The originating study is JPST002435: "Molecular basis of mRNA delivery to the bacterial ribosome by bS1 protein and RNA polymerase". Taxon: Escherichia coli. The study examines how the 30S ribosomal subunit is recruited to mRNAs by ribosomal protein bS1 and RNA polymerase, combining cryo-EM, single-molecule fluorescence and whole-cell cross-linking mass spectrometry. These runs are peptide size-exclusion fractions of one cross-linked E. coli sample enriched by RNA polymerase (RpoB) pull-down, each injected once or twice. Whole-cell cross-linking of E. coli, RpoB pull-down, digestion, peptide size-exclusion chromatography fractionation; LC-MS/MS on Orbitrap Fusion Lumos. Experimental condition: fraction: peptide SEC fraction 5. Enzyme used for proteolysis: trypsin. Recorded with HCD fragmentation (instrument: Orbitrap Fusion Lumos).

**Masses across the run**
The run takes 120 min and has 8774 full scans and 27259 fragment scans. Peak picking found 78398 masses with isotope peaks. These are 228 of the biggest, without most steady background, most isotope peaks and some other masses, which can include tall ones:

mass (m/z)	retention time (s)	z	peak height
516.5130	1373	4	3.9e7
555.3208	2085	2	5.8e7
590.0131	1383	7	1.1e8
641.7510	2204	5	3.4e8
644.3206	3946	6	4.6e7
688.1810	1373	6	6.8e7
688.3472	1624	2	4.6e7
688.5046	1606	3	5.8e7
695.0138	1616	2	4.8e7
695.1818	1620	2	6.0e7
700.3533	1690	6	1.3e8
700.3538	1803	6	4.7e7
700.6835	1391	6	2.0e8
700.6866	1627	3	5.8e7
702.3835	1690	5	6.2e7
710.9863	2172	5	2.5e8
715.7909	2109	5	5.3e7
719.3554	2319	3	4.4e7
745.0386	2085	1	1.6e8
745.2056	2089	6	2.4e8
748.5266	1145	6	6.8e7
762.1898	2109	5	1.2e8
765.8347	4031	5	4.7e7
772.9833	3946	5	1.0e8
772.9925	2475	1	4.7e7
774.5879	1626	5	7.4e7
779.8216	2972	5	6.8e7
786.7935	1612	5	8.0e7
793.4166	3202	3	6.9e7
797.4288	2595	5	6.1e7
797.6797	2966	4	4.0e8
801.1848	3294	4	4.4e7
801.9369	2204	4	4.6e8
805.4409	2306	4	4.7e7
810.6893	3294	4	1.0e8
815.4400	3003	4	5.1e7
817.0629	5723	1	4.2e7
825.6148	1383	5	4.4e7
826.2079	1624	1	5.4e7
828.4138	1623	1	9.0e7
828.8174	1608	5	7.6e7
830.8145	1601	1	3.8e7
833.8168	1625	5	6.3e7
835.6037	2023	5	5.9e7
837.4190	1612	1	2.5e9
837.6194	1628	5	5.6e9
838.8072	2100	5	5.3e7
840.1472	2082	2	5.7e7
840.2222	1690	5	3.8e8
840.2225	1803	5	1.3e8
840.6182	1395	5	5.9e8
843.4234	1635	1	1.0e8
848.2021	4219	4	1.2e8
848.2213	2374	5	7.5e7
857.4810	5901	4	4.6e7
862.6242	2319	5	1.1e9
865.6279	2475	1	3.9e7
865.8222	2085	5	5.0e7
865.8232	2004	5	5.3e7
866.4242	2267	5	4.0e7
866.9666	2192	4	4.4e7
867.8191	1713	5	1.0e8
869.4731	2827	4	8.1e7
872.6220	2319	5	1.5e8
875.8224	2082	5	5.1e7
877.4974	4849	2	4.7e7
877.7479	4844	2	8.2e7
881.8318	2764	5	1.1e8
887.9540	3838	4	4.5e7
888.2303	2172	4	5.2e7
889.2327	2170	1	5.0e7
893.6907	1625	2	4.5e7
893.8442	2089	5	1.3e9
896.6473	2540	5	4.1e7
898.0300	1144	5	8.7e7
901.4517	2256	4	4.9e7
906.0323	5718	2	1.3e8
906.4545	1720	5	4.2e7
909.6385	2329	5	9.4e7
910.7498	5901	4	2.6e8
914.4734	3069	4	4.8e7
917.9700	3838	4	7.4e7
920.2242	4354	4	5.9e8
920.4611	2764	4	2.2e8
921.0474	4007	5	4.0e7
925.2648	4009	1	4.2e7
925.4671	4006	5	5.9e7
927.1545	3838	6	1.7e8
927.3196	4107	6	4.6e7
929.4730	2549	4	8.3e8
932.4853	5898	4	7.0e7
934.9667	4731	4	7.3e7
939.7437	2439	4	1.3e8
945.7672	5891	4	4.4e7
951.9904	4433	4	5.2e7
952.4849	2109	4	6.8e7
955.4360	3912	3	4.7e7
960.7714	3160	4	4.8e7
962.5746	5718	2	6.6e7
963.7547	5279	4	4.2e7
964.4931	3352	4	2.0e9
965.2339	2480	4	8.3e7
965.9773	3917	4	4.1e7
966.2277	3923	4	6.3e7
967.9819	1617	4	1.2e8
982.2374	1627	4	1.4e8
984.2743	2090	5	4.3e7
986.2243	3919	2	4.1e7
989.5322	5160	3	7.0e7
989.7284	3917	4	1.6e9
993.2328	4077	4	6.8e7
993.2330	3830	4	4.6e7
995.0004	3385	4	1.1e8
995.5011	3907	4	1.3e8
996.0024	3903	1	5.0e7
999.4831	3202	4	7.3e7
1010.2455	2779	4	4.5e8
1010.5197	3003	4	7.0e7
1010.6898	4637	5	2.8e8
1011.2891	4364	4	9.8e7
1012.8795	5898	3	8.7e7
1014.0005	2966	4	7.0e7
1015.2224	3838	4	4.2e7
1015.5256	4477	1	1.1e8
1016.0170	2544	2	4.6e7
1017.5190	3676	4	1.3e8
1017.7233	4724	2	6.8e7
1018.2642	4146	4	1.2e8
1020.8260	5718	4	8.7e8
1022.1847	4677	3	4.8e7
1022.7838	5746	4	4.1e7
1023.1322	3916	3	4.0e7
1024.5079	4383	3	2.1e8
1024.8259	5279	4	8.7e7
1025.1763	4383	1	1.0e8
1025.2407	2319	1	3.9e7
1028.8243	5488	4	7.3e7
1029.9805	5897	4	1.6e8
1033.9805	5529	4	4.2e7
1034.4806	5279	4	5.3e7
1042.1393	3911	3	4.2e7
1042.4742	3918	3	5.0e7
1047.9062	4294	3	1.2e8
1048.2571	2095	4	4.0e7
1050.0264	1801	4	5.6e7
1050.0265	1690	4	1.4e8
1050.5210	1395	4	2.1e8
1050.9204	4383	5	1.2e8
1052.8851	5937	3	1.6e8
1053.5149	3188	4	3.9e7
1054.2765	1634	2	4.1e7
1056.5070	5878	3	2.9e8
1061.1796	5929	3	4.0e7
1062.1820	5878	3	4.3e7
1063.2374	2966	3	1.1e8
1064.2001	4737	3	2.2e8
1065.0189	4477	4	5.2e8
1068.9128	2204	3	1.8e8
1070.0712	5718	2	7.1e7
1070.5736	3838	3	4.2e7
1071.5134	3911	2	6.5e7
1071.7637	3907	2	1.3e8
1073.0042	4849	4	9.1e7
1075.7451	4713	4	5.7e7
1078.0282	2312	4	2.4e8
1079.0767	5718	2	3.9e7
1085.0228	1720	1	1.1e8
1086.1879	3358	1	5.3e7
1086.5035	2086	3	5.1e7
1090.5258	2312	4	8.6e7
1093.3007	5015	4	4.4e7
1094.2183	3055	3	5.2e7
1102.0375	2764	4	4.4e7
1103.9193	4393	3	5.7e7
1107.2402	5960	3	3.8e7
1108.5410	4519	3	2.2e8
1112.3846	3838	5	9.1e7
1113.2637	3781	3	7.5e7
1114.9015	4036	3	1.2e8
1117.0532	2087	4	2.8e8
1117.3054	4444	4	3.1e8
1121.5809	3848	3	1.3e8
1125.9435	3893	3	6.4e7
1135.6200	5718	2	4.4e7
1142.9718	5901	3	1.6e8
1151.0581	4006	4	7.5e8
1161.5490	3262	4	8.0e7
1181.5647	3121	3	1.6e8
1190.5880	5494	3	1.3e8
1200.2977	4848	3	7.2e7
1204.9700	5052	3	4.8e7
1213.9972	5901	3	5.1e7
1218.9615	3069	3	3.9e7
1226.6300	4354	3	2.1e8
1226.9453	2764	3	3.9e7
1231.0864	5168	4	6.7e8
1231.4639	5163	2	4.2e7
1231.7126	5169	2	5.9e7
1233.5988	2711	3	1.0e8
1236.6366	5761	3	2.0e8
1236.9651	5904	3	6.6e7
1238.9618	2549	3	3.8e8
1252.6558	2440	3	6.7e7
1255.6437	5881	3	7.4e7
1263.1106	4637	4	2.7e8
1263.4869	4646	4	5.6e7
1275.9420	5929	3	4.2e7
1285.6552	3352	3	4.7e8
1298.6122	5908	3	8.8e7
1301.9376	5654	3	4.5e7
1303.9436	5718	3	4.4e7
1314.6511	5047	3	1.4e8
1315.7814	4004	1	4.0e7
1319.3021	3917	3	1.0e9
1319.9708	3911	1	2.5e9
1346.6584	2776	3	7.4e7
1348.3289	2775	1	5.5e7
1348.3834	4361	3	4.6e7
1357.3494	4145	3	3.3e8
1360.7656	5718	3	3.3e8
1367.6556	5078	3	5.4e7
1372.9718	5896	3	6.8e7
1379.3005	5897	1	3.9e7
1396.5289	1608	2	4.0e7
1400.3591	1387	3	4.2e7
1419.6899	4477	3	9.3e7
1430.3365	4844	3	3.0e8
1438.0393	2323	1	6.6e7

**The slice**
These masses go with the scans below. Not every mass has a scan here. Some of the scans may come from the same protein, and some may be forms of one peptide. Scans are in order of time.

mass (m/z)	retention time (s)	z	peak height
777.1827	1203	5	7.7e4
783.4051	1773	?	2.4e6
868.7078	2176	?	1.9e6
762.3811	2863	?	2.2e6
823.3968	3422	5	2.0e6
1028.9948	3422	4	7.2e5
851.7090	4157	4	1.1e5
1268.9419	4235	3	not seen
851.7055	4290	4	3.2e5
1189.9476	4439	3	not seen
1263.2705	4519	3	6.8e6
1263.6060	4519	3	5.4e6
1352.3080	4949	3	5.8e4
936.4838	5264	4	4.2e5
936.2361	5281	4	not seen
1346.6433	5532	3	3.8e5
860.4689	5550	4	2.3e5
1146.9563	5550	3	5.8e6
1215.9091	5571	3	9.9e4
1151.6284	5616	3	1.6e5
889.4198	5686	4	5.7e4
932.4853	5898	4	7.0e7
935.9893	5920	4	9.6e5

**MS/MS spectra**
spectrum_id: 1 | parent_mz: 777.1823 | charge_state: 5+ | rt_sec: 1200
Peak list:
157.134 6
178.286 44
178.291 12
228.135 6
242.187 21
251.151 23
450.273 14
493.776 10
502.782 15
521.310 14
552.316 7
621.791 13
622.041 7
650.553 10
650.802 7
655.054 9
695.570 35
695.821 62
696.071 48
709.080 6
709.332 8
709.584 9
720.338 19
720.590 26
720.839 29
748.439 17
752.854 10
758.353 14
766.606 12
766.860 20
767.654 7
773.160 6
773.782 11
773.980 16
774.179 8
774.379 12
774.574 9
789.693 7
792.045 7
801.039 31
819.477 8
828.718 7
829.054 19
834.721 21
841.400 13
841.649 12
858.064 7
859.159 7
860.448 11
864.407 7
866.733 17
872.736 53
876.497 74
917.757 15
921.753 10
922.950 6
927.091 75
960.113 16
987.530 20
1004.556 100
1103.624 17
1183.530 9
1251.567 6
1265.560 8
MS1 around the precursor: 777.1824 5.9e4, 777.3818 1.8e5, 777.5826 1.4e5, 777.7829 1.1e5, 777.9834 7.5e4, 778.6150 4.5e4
Fragment matches:
450.273	y4
521.310	y5
748.439	y7
819.477	y8
876.497	y9
1004.556	y10
502.782	y10^2
1103.624	y11
552.316	y11^2
251.151	b2
860.448	b7
758.353	b20^3
801.039	b21^3
834.721	b22^3
872.736	b23^3
927.091	b24^3
960.113	b25^3
987.530	y10-17
773.782	precursor-17^5
228.135	internal VQ
773.980	precursor-17^5 iso1
774.179	precursor-17^5 iso2
774.379	precursor-17^5 iso3
Match: LHHIMLDIHHAC[+57.0215]VEHGGEGEQTNYVQGANIAGFVK
Confidence in the match: 90%

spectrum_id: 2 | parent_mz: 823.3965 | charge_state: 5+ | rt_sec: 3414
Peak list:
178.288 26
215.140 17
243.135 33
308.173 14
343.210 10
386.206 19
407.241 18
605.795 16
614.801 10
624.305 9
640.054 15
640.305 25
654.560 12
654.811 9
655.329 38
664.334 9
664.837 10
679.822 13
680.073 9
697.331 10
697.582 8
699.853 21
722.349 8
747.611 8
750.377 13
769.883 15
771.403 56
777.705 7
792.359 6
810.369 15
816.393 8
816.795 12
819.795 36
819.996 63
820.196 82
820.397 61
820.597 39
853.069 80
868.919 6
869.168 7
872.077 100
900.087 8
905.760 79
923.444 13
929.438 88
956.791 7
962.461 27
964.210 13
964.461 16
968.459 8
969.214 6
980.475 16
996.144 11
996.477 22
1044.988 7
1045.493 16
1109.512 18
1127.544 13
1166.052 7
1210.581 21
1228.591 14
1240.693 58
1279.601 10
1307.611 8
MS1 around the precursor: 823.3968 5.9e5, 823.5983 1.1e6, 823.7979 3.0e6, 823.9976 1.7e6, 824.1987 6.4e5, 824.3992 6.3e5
Fragment matches:
343.210	y3
771.403	y7
386.206	y7^2
1044.988	y18^2
1109.512	y19^2
1166.052	y20^2
777.705	y20^3
853.069	y22^3
1307.611	y23^2
872.077	y23^3
905.760	y24^3
929.438	y25^3
962.461	y26^3
996.144	y27^3
243.135	b2
624.305	b5
810.369	b7
980.475	b9
1127.544	b10
1228.591	b11
792.359	b7-18
1210.581	b11-18
215.140	a2
819.795	precursor-18^5
819.996	precursor-17^5
820.196	precursor-17^5 iso1
820.397	precursor-17^5 iso2
820.597	precursor-17^5 iso3
996.477	y27^3 iso1
1045.493	y18^2 iso1
Match: IESFFGELGFTVATGPEIEDDYHNFDALNIPGHHPAR
Confidence in the match: 90%

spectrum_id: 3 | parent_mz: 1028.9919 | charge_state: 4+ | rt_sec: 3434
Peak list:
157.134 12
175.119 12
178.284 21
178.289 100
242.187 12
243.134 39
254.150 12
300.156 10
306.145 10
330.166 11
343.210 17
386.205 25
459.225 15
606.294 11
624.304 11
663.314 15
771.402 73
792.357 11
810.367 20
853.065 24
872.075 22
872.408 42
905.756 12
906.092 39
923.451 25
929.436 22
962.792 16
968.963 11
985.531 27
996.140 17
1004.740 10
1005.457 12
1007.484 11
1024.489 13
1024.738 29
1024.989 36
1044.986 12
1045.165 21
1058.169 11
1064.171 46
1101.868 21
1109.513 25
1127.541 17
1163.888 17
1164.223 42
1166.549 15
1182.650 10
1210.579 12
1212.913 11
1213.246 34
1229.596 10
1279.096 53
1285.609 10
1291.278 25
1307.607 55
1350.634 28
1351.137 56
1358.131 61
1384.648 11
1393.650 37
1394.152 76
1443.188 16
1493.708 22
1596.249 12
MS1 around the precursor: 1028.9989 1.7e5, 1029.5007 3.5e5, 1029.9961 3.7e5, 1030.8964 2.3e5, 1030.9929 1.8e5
Same neutral mass as scan 2, at another charge and at about the same time. Shared peaks include scan 2's y18^2, y19^2, y22^3, y23^2, y23^3, y24^3, y25^3 and y27^3.
Fragment matches:
175.119	y1
343.210	y3
771.402	y7
386.205	y7^2
1182.650	y11
1044.986	y18^2
1109.513	y19^2
1279.096	y22^2
853.065	y22^3
1307.607	y23^2
872.075	y23^3
1358.131	y24^2
905.756	y24^3
1393.650	y25^2
929.436	y25^3
1443.188	y26^2
1493.708	y27^2
996.140	y27^3
1045.165	y28^3
1064.171	y29^3
1101.868	y30^3
1163.888	y32^3
1212.913	y33^3
243.134	b2
330.166	b3
624.304	b5
810.367	b7
923.451	b8
1127.541	b10
1384.648	y25-18^2
459.225	b4-18
606.294	b5-18
663.314	b6-18
792.357	b7-18
1210.579	b11-18
1024.489	precursor-18^4
1024.738	precursor-17^4
300.156	internal GEL
306.145	internal GFT
872.408	y23^3 iso1
1024.989	precursor-17^4 iso1
1164.223	y32^3 iso1
1213.246	y33^3 iso1
1394.152	y25^2 iso1
Match: IESFFGELGFTVATGPEIEDDYHNFDALNIPGHHPAR
Confidence in the match: 99%

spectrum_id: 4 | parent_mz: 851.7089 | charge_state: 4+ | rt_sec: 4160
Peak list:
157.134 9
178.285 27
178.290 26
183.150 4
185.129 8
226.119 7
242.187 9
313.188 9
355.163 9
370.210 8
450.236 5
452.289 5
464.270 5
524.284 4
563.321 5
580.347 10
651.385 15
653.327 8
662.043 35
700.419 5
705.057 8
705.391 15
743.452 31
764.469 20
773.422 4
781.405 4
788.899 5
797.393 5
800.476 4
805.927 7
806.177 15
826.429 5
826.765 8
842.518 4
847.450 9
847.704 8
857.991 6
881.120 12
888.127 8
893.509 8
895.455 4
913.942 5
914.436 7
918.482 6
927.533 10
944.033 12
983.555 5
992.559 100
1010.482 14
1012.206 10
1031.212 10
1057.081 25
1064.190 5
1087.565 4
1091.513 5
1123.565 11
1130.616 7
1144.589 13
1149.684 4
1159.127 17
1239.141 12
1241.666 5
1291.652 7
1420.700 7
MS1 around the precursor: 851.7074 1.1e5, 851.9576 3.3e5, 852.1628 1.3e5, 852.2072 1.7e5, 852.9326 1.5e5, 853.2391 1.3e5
Fragment matches: nothing assigned
Match: no confident match

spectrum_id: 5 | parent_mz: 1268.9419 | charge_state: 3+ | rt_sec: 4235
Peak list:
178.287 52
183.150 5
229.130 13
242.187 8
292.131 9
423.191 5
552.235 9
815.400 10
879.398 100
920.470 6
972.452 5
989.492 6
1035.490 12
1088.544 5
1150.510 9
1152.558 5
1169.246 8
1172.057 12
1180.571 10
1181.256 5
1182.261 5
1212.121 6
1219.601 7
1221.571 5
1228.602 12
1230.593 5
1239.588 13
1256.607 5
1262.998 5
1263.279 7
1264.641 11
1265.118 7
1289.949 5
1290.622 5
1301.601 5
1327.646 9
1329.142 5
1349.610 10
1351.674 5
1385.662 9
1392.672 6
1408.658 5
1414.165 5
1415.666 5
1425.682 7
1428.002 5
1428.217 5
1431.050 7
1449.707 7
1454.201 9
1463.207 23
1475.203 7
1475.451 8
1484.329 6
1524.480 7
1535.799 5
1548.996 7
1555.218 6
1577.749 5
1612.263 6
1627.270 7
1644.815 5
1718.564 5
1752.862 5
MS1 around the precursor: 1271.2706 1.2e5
Fragment matches:
423.191	y3
552.235	y4
879.398	y7
1035.490	y9
1150.510	y10
1349.610	y12
920.470	b7
1264.641	b11
1351.674	b12
1535.799	b14
1327.646	b24^2
1463.207	b27^2
815.400	y7-64
989.492	b8-18
1454.201	b27-18^2
292.131	internal FSG
Match: RITEC[+57.0215]LFSGSLSALSEADFEQLAQDGVPMVEM[+15.9949]EK selected as M+1
Confidence in the match: 90%

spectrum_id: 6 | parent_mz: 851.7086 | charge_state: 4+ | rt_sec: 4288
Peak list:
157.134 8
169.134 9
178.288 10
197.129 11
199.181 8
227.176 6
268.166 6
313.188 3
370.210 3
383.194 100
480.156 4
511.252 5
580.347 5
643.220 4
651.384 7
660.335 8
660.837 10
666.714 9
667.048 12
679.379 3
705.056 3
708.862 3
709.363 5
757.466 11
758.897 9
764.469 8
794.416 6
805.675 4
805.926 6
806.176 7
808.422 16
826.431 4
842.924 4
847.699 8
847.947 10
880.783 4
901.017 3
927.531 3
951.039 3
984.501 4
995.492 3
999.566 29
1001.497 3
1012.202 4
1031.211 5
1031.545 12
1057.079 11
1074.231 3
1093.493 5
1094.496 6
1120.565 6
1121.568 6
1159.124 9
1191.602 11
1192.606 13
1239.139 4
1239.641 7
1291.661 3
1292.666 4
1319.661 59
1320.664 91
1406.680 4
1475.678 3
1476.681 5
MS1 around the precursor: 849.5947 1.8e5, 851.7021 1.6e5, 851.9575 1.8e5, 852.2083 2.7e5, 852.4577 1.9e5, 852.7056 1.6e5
Fragment matches:
757.466	y6
951.039	y17^2
999.566	y18^2
666.714	y18^3
1057.079	y19^2
705.056	y19^3
1159.124	y21^2
1239.139	y22^2
826.431	y22^3
1320.664	y23^2
880.783	y23^3
1012.202	y27^3
1031.211	y28^3
805.675	y29^4
313.188	b3
370.210	b4
580.347	b6
651.384	b7
764.469	b8
927.531	b9
1291.661	b12
1406.680	b13
157.134	a2
268.166	internal GPI
480.156	internal C[+57.0215]GFD
667.048	y18^3 iso1
805.926	y29^4 iso1
806.176	y29^4 iso2
1031.545	y28^3 iso1
1239.641	y22^2 iso1
1292.666	b12 iso1
Match: LAQGPIALYC[+57.0215]GFDPTADSLHLGHLVPLLC[+71.0371]LK
Confidence in the match: 30%
Competing matches: another sequence or form (confidence 70%)

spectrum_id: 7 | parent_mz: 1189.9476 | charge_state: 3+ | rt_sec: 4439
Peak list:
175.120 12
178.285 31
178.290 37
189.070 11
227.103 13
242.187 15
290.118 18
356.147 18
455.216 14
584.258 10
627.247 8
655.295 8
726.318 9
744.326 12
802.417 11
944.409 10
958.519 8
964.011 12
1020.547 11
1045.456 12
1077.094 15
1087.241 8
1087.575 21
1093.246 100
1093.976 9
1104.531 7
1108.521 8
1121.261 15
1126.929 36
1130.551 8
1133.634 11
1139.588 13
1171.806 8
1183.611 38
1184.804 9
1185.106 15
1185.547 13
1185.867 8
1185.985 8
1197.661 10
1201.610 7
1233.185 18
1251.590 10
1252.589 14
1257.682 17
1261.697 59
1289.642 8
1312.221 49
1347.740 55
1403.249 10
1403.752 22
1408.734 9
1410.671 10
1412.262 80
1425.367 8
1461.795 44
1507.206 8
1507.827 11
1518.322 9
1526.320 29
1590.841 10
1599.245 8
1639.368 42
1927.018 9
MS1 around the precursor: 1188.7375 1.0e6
Fragment matches:
802.417	y7
958.519	y8
1257.682	y10
1507.827	y12
1927.018	y16
964.011	y16^2
1020.547	y17^2
1077.094	y18^2
1133.634	y19^2
1197.661	y20^2
1233.185	y21^2
1261.697	y22^2
1312.221	y23^2
1347.740	y24^2
1412.262	y25^2
1461.795	y26^2
1526.320	y27^2
1590.841	y28^2
1639.368	y29^2
1093.246	y29^3
1126.929	y30^3
189.070	b2
290.118	b3
744.326	b7
944.409	b9
1045.456	b10
1403.249	y25-18^2
1403.752	y25-17^2
627.247	b6-18
726.318	b7-18
1183.611	precursor-18^3
227.103	internal PE
356.147	internal PEE
455.216	internal PEEV
584.258	internal PEEVE
655.295	internal PEEVEA
Match: GMTPEEVEATGAQIILGNTFHLWLRPGQEIMK selected as M+1
Confidence in the match: 99%

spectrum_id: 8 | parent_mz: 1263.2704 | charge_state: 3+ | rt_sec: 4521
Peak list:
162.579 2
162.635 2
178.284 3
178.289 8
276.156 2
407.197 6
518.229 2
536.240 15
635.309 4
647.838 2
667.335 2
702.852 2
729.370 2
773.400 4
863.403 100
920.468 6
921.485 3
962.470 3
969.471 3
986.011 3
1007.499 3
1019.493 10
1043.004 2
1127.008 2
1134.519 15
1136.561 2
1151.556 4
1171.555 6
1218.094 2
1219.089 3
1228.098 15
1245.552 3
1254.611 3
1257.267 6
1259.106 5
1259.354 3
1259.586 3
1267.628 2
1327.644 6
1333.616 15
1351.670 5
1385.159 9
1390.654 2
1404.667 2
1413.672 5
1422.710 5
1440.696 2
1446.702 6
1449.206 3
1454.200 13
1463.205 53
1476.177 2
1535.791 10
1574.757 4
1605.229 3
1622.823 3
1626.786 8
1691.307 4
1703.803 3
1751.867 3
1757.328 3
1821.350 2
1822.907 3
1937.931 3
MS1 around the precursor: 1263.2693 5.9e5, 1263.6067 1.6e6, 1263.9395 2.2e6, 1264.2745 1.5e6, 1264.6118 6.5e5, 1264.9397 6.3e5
Fragment matches:
276.156	y2
407.197	y3
536.240	y4
635.309	y5
863.403	y7
962.470	y8
1019.493	y9
1134.519	y10
1333.616	y12
1446.702	y13
1574.757	y14
1703.803	y15
1127.008	y20^2
773.400	b6
920.468	b7
1007.499	b8
1151.556	b10
1351.670	b12
1422.710	b13
1535.791	b14
1622.823	b15
1751.867	b16
1822.907	b17
1937.931	b18
969.471	b18^2
1043.004	b19^2
1171.555	b21^2
1228.098	b22^2
1327.644	b24^2
1385.159	b25^2
1413.672	b26^2
1463.205	b27^2
1626.786	b30^2
1691.307	b31^2
1821.350	b33^2
518.229	y4-18
1245.552	y11-17
667.335	b12-18^2
702.852	b13-18^2
1254.611	b23-18^2
1454.200	b27-18^2
1257.267	precursor-18^3
Match: RITEC[+57.0215]LFSGSLSALSEADFEQLAQDGVPMVEMEK
Confidence in the match: 99%

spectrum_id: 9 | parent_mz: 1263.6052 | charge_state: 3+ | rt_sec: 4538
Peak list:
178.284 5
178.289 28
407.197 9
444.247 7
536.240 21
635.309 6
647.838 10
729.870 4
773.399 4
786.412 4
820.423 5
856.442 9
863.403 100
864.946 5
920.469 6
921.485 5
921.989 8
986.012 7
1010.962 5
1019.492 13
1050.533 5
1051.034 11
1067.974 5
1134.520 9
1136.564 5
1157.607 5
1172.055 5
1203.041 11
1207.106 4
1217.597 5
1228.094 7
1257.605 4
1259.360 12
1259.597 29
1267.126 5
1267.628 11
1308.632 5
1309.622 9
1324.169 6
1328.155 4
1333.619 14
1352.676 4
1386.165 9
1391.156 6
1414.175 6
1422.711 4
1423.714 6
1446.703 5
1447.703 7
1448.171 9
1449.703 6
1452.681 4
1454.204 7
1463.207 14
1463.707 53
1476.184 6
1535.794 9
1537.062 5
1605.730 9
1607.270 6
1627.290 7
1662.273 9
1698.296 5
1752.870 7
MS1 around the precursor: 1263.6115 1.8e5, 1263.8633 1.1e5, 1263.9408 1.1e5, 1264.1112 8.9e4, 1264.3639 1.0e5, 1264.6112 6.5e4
Fragment matches:
407.197	y3
536.240	y4
635.309	y5
863.403	y7
1019.492	y9
1134.520	y10
1333.619	y12
1446.703	y13
1391.156	y26^2
773.399	b6
920.469	b7
1422.711	b13
1535.794	b14
1228.094	b22^2
1463.207	b27^2
1454.204	b27-18^2
1257.605	precursor-17^3
1423.714	b13 iso1
1447.703	y13 iso1
1463.707	b27^2 iso1
Match: RITEC[+57.0215]LFSGSLSALSEADFEQLAQDGVPMVEMEK selected as M+1
Confidence in the match: 90%

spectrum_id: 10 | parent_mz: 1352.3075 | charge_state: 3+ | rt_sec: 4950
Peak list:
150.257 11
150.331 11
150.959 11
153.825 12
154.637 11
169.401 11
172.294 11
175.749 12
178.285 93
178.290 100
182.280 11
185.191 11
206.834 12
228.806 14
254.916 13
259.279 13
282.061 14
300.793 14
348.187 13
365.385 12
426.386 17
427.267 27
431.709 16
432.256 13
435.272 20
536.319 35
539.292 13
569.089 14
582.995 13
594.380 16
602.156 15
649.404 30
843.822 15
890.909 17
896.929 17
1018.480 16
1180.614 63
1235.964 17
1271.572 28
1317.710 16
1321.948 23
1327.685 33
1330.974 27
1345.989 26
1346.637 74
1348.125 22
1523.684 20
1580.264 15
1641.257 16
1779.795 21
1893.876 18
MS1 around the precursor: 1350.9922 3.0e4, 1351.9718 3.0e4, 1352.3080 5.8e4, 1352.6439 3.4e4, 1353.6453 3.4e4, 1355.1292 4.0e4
Fragment matches:
435.272	y3
536.319	y4
649.404	y5
1180.614	y10
1327.685	y11
427.267	b4
1779.795	b16
Match: KQVAPFLDFDC[+57.0215]GENSAIAANNYDWFGNM[+15.9949]NVLTFLR selected as M+1
Confidence in the match: 35%
Competing matches: KQVAPFLDFDC[+57.0215]GEN[+0.9840]SAIAANNYDWFGNM[+15.9949]NVLTFLR (confidence 10%); another sequence or form (confidence 55%)
The extra dalton could be deamidation or an isotope peak.

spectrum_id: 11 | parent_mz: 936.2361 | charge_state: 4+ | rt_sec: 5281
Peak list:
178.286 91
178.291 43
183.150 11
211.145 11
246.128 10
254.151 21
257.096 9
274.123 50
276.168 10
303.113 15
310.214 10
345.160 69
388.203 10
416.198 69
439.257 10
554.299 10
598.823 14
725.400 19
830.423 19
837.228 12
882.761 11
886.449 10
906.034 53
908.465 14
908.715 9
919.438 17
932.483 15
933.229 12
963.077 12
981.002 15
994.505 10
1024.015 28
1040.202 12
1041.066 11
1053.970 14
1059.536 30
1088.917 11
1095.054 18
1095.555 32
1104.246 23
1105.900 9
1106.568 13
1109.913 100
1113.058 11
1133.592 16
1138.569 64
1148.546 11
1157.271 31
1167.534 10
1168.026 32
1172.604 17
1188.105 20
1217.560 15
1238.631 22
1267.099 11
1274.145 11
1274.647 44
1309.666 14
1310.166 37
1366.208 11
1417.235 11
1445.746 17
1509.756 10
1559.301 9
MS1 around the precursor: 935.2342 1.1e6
Fragment matches:
274.123	b2
345.160	b3
416.198	b4
725.400	b7
994.505	b10-18
246.128	a2
388.203	a4
Match: LC[+57.0215]AAPLVEGTLAATVSAASGAEIDKVIFDAMHALEAK selected as M+1
Confidence in the match: 55%
Competing matches: another sequence or form (confidence 45%)

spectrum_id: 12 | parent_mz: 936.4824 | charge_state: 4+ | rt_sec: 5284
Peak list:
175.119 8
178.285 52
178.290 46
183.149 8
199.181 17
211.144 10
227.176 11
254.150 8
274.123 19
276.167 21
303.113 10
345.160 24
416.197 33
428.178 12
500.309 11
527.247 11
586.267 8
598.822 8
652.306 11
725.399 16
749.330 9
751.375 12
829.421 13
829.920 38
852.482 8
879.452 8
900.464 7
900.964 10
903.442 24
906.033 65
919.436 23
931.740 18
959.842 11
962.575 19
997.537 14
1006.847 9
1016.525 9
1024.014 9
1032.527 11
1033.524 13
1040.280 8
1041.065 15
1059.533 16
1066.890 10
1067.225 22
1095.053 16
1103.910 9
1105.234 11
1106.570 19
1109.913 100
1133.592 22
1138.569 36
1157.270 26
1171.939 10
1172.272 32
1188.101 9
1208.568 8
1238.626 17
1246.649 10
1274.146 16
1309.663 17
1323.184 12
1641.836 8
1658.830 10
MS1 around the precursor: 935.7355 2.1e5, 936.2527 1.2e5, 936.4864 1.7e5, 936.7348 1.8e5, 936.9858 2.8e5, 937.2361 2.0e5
Fragment matches:
1024.014	y19^2
1059.533	y20^2
1095.053	y21^2
1138.569	y22^2
1188.101	y23^2
1238.626	y24^2
1274.146	y25^2
1309.663	y26^2
1006.847	y30^3
1109.913	y33^3
1133.592	y34^3
1157.270	y35^3
274.123	b2
345.160	b3
416.197	b4
725.399	b7
1106.570	y22-64^2
303.113	internal C[+57.0215]AA
Match: LC[+57.0215]AAPLVEGTLAATVSAASGADIDKVIFDAM[+15.9949]HALEAK
Confidence in the match: 90%

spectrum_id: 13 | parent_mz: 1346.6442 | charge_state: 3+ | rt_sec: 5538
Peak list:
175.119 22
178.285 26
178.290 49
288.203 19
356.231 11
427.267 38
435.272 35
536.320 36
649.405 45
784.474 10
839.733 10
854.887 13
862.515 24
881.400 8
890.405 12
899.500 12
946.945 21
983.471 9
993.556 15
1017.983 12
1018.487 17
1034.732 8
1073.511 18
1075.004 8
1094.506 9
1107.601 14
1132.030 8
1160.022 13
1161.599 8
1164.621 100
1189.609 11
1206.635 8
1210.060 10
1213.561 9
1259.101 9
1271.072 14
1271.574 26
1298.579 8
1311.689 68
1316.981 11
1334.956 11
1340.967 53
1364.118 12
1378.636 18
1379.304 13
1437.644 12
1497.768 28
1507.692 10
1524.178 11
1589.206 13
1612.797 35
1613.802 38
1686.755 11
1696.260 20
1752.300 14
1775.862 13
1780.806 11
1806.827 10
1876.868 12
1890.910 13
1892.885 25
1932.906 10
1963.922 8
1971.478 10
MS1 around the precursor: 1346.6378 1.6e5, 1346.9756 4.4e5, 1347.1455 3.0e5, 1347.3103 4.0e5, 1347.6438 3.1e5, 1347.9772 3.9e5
Fragment matches:
175.119	y1
288.203	y2
435.272	y3
536.320	y4
649.405	y5
862.515	y7
993.556	y8
1107.601	y9
1164.621	y10
1311.689	y11
1497.768	y12
1612.797	y13
1775.862	y14
1073.511	y18^2
356.231	b3
427.267	b4
784.474	b7
899.500	b8
1161.599	b10
1378.636	b12
1507.692	b13
854.887	b15^2
890.405	b16^2
1892.885	b17
946.945	b17^2
1963.922	b18
1017.983	b19^2
1075.004	b20^2
1132.030	b21^2
1213.561	b22^2
1271.072	b23^2
1364.118	b24^2
1437.644	b25^2
881.400	b16-18^2
1686.755	b30-17^2
1340.967	precursor-17^3
1018.487	b19^2 iso1
1271.574	b23^2 iso1
1613.802	y13 iso1
Match: KQVAPFLDFDC[+57.0215]GENSAIAANNYDWFGNMNVLTFLR
Confidence in the match: 99%

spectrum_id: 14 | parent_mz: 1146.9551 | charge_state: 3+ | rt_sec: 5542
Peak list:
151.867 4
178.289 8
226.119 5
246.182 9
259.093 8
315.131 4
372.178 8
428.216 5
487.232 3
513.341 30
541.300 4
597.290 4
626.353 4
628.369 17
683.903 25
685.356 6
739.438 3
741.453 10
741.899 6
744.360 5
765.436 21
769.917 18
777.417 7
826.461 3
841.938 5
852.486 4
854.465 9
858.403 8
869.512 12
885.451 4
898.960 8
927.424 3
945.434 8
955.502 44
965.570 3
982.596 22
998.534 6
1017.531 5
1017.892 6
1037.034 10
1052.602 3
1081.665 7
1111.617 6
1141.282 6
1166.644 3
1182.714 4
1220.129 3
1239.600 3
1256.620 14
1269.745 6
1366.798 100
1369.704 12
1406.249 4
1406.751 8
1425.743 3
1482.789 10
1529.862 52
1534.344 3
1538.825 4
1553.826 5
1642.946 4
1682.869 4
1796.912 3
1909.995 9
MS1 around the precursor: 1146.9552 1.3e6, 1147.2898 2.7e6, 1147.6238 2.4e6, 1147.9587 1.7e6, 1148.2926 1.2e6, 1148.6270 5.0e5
Fragment matches:
246.182	y2
513.341	y5
628.369	y6
741.453	y7
869.512	y8
982.596	y9
1081.665	y10
1182.714	y11
1269.745	y12
1366.798	y13
683.903	y13^2
1529.862	y14
765.436	y14^2
1642.946	y15
1534.344	y28^2
259.093	b2
372.178	b3
597.290	b5
744.360	b6
858.403	b7
945.434	b8
1256.620	b11
1369.704	b12
1482.789	b13
1553.826	b14
1682.869	b15
1796.912	b16
1909.995	b17
852.486	y8-17
965.570	y9-17
927.424	b8-18
1239.600	b11-17
1141.282	precursor-17^3
226.119	internal PQ
315.131	internal AEN
428.216	internal LAEN
487.232	internal PQFN
626.353	internal PSTVLQ
Match: EELPQFNSPTILLAENIYPSTVLQLDPAVVK
Confidence in the match: 99%

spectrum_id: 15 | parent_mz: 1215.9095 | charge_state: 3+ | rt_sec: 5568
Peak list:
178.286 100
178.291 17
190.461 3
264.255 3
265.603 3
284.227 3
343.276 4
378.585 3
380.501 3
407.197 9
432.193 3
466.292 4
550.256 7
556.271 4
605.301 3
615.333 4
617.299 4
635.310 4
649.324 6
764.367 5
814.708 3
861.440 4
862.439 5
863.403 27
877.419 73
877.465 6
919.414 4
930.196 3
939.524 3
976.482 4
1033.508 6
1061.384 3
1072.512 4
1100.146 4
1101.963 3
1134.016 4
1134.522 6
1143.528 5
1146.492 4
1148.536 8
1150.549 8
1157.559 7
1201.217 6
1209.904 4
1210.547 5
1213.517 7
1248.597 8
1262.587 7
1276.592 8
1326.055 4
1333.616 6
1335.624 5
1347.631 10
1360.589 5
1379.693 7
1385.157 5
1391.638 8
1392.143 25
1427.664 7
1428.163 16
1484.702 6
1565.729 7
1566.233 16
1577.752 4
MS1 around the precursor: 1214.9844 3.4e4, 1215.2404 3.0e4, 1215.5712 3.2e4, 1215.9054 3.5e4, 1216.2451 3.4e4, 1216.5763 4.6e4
Fragment matches:
407.197	y3
550.256	y4
649.324	y5
877.419	y7
976.482	y8
1033.508	y9
1148.536	y10
1276.592	y11
1347.631	y12
1134.016	y20^2
617.299	b5
764.367	b6
1379.693	b13
1248.597	b12-18
1577.752	b15-18
1209.904	precursor-18^3
1134.522	y20^2 iso1
Match: ITEC[+57.0215]LFSGSLSALSEADFEQLAQDGVPMVE[+14.0157]MEK
Confidence in the match: 40%
Competing matches: another sequence or form (confidence 60%)

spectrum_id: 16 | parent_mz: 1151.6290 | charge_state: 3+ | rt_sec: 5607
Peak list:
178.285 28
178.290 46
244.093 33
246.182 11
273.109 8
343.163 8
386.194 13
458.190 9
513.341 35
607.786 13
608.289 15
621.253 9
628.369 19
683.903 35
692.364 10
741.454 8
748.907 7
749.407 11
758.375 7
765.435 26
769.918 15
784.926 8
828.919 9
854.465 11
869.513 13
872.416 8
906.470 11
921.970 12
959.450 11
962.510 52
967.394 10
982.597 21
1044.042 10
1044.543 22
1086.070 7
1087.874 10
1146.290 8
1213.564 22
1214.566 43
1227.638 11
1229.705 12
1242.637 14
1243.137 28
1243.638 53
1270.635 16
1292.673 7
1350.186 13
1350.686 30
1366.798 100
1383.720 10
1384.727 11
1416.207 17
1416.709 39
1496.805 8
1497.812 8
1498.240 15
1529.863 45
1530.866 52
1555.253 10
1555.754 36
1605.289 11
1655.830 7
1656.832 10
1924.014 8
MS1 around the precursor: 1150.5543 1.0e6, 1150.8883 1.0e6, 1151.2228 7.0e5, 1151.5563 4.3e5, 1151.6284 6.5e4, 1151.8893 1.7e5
Fragment matches:
246.182	y2
513.341	y5
628.369	y6
741.454	y7
869.513	y8
982.597	y9
1366.798	y13
683.903	y13^2
1529.863	y14
765.435	y14^2
273.109	b2
386.194	b3
758.375	b6
872.416	b7
959.450	b8
1270.635	b11
1383.720	b12
1496.805	b13
1924.014	b17
1242.637	a11
1384.727	b12 iso1
1497.812	b13 iso1
1530.866	y14 iso1
Match: E[+14.0157]ELPQFNSPTILLAENIYPSTVLQLDPAVVK
Confidence in the match: 45%
Competing matches: EE[+14.0157]LPQFNSPTILLAENIYPSTVLQLDPAVVK (confidence 45%)
The peaks do not settle the modification site.

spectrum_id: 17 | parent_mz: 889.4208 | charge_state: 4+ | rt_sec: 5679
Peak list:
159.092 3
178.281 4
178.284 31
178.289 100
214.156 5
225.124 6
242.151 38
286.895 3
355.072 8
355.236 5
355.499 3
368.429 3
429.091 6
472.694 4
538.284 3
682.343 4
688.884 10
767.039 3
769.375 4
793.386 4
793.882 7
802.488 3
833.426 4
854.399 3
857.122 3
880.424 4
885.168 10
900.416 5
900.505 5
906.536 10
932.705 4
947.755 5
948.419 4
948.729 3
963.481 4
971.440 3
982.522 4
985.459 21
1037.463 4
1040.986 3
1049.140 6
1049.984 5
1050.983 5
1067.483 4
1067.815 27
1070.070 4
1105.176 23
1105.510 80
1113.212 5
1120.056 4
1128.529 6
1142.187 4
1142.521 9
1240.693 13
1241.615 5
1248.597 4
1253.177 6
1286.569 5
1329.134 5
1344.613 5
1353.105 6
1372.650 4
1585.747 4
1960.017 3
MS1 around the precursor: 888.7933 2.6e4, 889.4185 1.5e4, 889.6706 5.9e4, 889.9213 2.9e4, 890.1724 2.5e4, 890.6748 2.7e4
Fragment matches:
682.343	y6
769.375	y7
900.416	y8
1128.529	y10
1241.615	y11
1372.650	y12
985.459	y17^2
1049.984	y18^2
1286.569	y22^2
1067.483	y28^3
1105.176	y29^3
242.151	b2
355.236	b3
1585.747	b14
793.386	b14^2
225.124	b2-17
214.156	a2
885.168	precursor-17^4
159.092	imm. W
1105.510	y29^3 iso1
Match: LQLGGVFHMATDWEPYAEHMLEVMSSIDGYK
Confidence in the match: 90%

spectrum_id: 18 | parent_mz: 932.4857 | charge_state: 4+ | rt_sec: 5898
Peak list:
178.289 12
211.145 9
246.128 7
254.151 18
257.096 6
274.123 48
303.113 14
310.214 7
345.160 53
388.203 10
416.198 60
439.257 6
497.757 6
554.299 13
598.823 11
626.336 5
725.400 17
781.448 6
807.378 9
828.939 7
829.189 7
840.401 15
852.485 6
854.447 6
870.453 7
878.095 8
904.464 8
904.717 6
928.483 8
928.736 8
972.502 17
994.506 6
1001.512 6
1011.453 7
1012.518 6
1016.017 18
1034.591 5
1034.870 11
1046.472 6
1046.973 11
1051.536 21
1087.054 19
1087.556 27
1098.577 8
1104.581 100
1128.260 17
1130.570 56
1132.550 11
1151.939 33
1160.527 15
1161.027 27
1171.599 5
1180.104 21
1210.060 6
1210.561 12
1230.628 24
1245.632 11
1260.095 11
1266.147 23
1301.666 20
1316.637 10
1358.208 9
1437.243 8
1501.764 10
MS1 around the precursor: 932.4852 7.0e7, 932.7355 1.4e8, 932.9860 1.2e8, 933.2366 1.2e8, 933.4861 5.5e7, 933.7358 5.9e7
Compared with scan 12, the neutral mass is about 15.99 Da lighter. The peaks in common include scan 12's b2, b3, b4 and b7. Shifted by that mass, divided by the ion's charge: scan 12's y19^2 to 1016.017, y20^2 to 1051.536, y21^2 to 1087.054, y22^2 to 1130.570, y23^2 to 1180.104.
Fragment matches:
870.453	y8
1132.550	y10
1245.632	y11
972.502	y18^2
1016.017	y19^2
1051.536	y20^2
1087.054	y21^2
1130.570	y22^2
1180.104	y23^2
1230.628	y24^2
1266.147	y25^2
1301.666	y26^2
1358.208	y27^2
1437.243	y29^2
1501.764	y30^2
1001.512	y30^3
1104.581	y33^3
1128.260	y34^3
1151.939	y35^3
274.123	b2
345.160	b3
416.198	b4
626.336	b6
725.400	b7
854.447	b8
1012.518	b10
1171.599	y23-17^2
994.506	b10-18
246.128	a2
388.203	a4
211.145	internal PL
303.113	internal C[+57.0215]AA
310.214	internal PLV
439.257	internal PLVE
1087.556	y21^2 iso1
Match: LC[+57.0215]AAPLVEGTLAATVSAASGADIDKVIFDAMHALEAK
Confidence in the match: 99%

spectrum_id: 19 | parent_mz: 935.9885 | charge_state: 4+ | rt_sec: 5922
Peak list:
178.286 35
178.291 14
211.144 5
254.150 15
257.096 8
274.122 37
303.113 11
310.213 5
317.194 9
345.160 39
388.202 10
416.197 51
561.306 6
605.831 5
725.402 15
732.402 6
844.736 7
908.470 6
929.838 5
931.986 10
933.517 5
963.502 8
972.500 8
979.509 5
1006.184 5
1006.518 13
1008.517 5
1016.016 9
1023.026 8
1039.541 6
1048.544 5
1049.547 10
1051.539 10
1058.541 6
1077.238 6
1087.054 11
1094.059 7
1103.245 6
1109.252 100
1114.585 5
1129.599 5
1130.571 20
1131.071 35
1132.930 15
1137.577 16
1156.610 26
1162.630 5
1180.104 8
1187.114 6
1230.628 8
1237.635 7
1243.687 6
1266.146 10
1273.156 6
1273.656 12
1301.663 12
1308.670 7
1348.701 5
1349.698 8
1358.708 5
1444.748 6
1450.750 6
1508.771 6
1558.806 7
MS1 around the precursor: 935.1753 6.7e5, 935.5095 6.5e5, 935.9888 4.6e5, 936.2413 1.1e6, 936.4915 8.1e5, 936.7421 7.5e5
Fragment matches:
979.509	y18^2
1023.026	y19^2
1058.541	y20^2
1094.059	y21^2
1137.577	y22^2
1187.114	y23^2
1237.635	y24^2
1273.156	y25^2
1308.670	y26^2
1508.771	y30^2
1006.184	y30^3
1109.252	y33^3
1132.930	y34^3
1156.610	y35^3
274.122	b2
345.160	b3
416.197	b4
725.402	b7
1049.547	y20-18^2
388.202	a4
211.144	internal PL
303.113	internal C[+57.0215]AA
310.213	internal PLV
1006.518	y30^3 iso1
1273.656	y25^2 iso1
Match: LC[+57.0215]AAPLVEGTLAATVSAASGAEIDKVIFDAMHALEAK
Confidence in the match: 90%

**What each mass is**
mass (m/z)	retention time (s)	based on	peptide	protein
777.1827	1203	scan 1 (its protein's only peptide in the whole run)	LHHIMLDIHHAC[+57.0215]VEHGGEGEQTNYVQGANIAGFVK	gdhA (rests on one peptide)
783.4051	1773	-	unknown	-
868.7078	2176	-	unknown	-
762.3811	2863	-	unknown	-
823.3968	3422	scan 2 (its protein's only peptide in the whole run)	IESFFGELGFTVATGPEIEDDYHNFDALNIPGHHPAR	pheS (rests on one peptide)
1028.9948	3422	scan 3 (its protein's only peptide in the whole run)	IESFFGELGFTVATGPEIEDDYHNFDALNIPGHHPAR	pheS (rests on one peptide)
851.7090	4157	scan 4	unknown	-
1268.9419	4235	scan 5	RITEC[+57.0215]LFSGSLSALSEADFEQLAQDGVPMVEM[+15.9949]EK selected as M+1	tyrS
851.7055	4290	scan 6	LAQGPIALYC[+57.0215]GFDPTADSLHLGHLVPLLC[+71.0371]LK (only a guess)	tyrS, if the peptide is right
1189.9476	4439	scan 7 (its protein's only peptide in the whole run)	GMTPEEVEATGAQIILGNTFHLWLRPGQEIMK selected as M+1	tgt (rests on one peptide)
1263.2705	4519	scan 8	RITEC[+57.0215]LFSGSLSALSEADFEQLAQDGVPMVEMEK	tyrS
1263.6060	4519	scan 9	RITEC[+57.0215]LFSGSLSALSEADFEQLAQDGVPMVEMEK selected as M+1	tyrS
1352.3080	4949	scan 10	KQVAPFLDFDC[+57.0215]GENSAIAANNYDWFGNM[+15.9949]NVLTFLR selected as M+1 (only a guess)	tyrS, if the peptide is right
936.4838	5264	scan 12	LC[+57.0215]AAPLVEGTLAATVSAASGADIDKVIFDAM[+15.9949]HALEAK	dhaM
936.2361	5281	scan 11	LC[+57.0215]AAPLVEGTLAATVSAASGAEIDKVIFDAMHALEAK selected as M+1 (uncertain)	a variant or close relative of dhaM, if the peptide is right
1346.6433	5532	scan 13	KQVAPFLDFDC[+57.0215]GENSAIAANNYDWFGNMNVLTFLR	tyrS
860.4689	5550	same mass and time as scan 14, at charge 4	EELPQFNSPTILLAENIYPSTVLQLDPAVVK	dhaM
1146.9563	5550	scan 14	EELPQFNSPTILLAENIYPSTVLQLDPAVVK	dhaM
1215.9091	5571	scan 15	ITEC[+57.0215]LFSGSLSALSEADFEQLAQDGVPMVE[+14.0157]MEK (only a guess)	tyrS, if the peptide is right
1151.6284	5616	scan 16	E[+14.0157]ELPQFNSPTILLAENIYPSTVLQLDPAVVK (site uncertain)	dhaM
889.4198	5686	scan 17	LQLGGVFHMATDWEPYAEHMLEVMSSIDGYK	trmB
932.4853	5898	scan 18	LC[+57.0215]AAPLVEGTLAATVSAASGADIDKVIFDAMHALEAK	dhaM
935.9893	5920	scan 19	LC[+57.0215]AAPLVEGTLAATVSAASGAEIDKVIFDAMHALEAK	a variant or close relative of dhaM

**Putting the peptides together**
- Scans 5, 8, 9 and 13: 2 peptides of Tyrosine--tRNA ligase (tyrS, P0AGK0). These scans cover residues 106-140 and 322-355 of its 424 residues. Scans 6, 10 and 15 may belong here too.
- Scans 12, 14, 16, 18 and 19: 3 peptides of PEP-dependent dihydroxyacetone kinase, phosphoryl donor subunit DhaM (dhaM, P37349) or of its close relatives. Scan 11 may belong here too.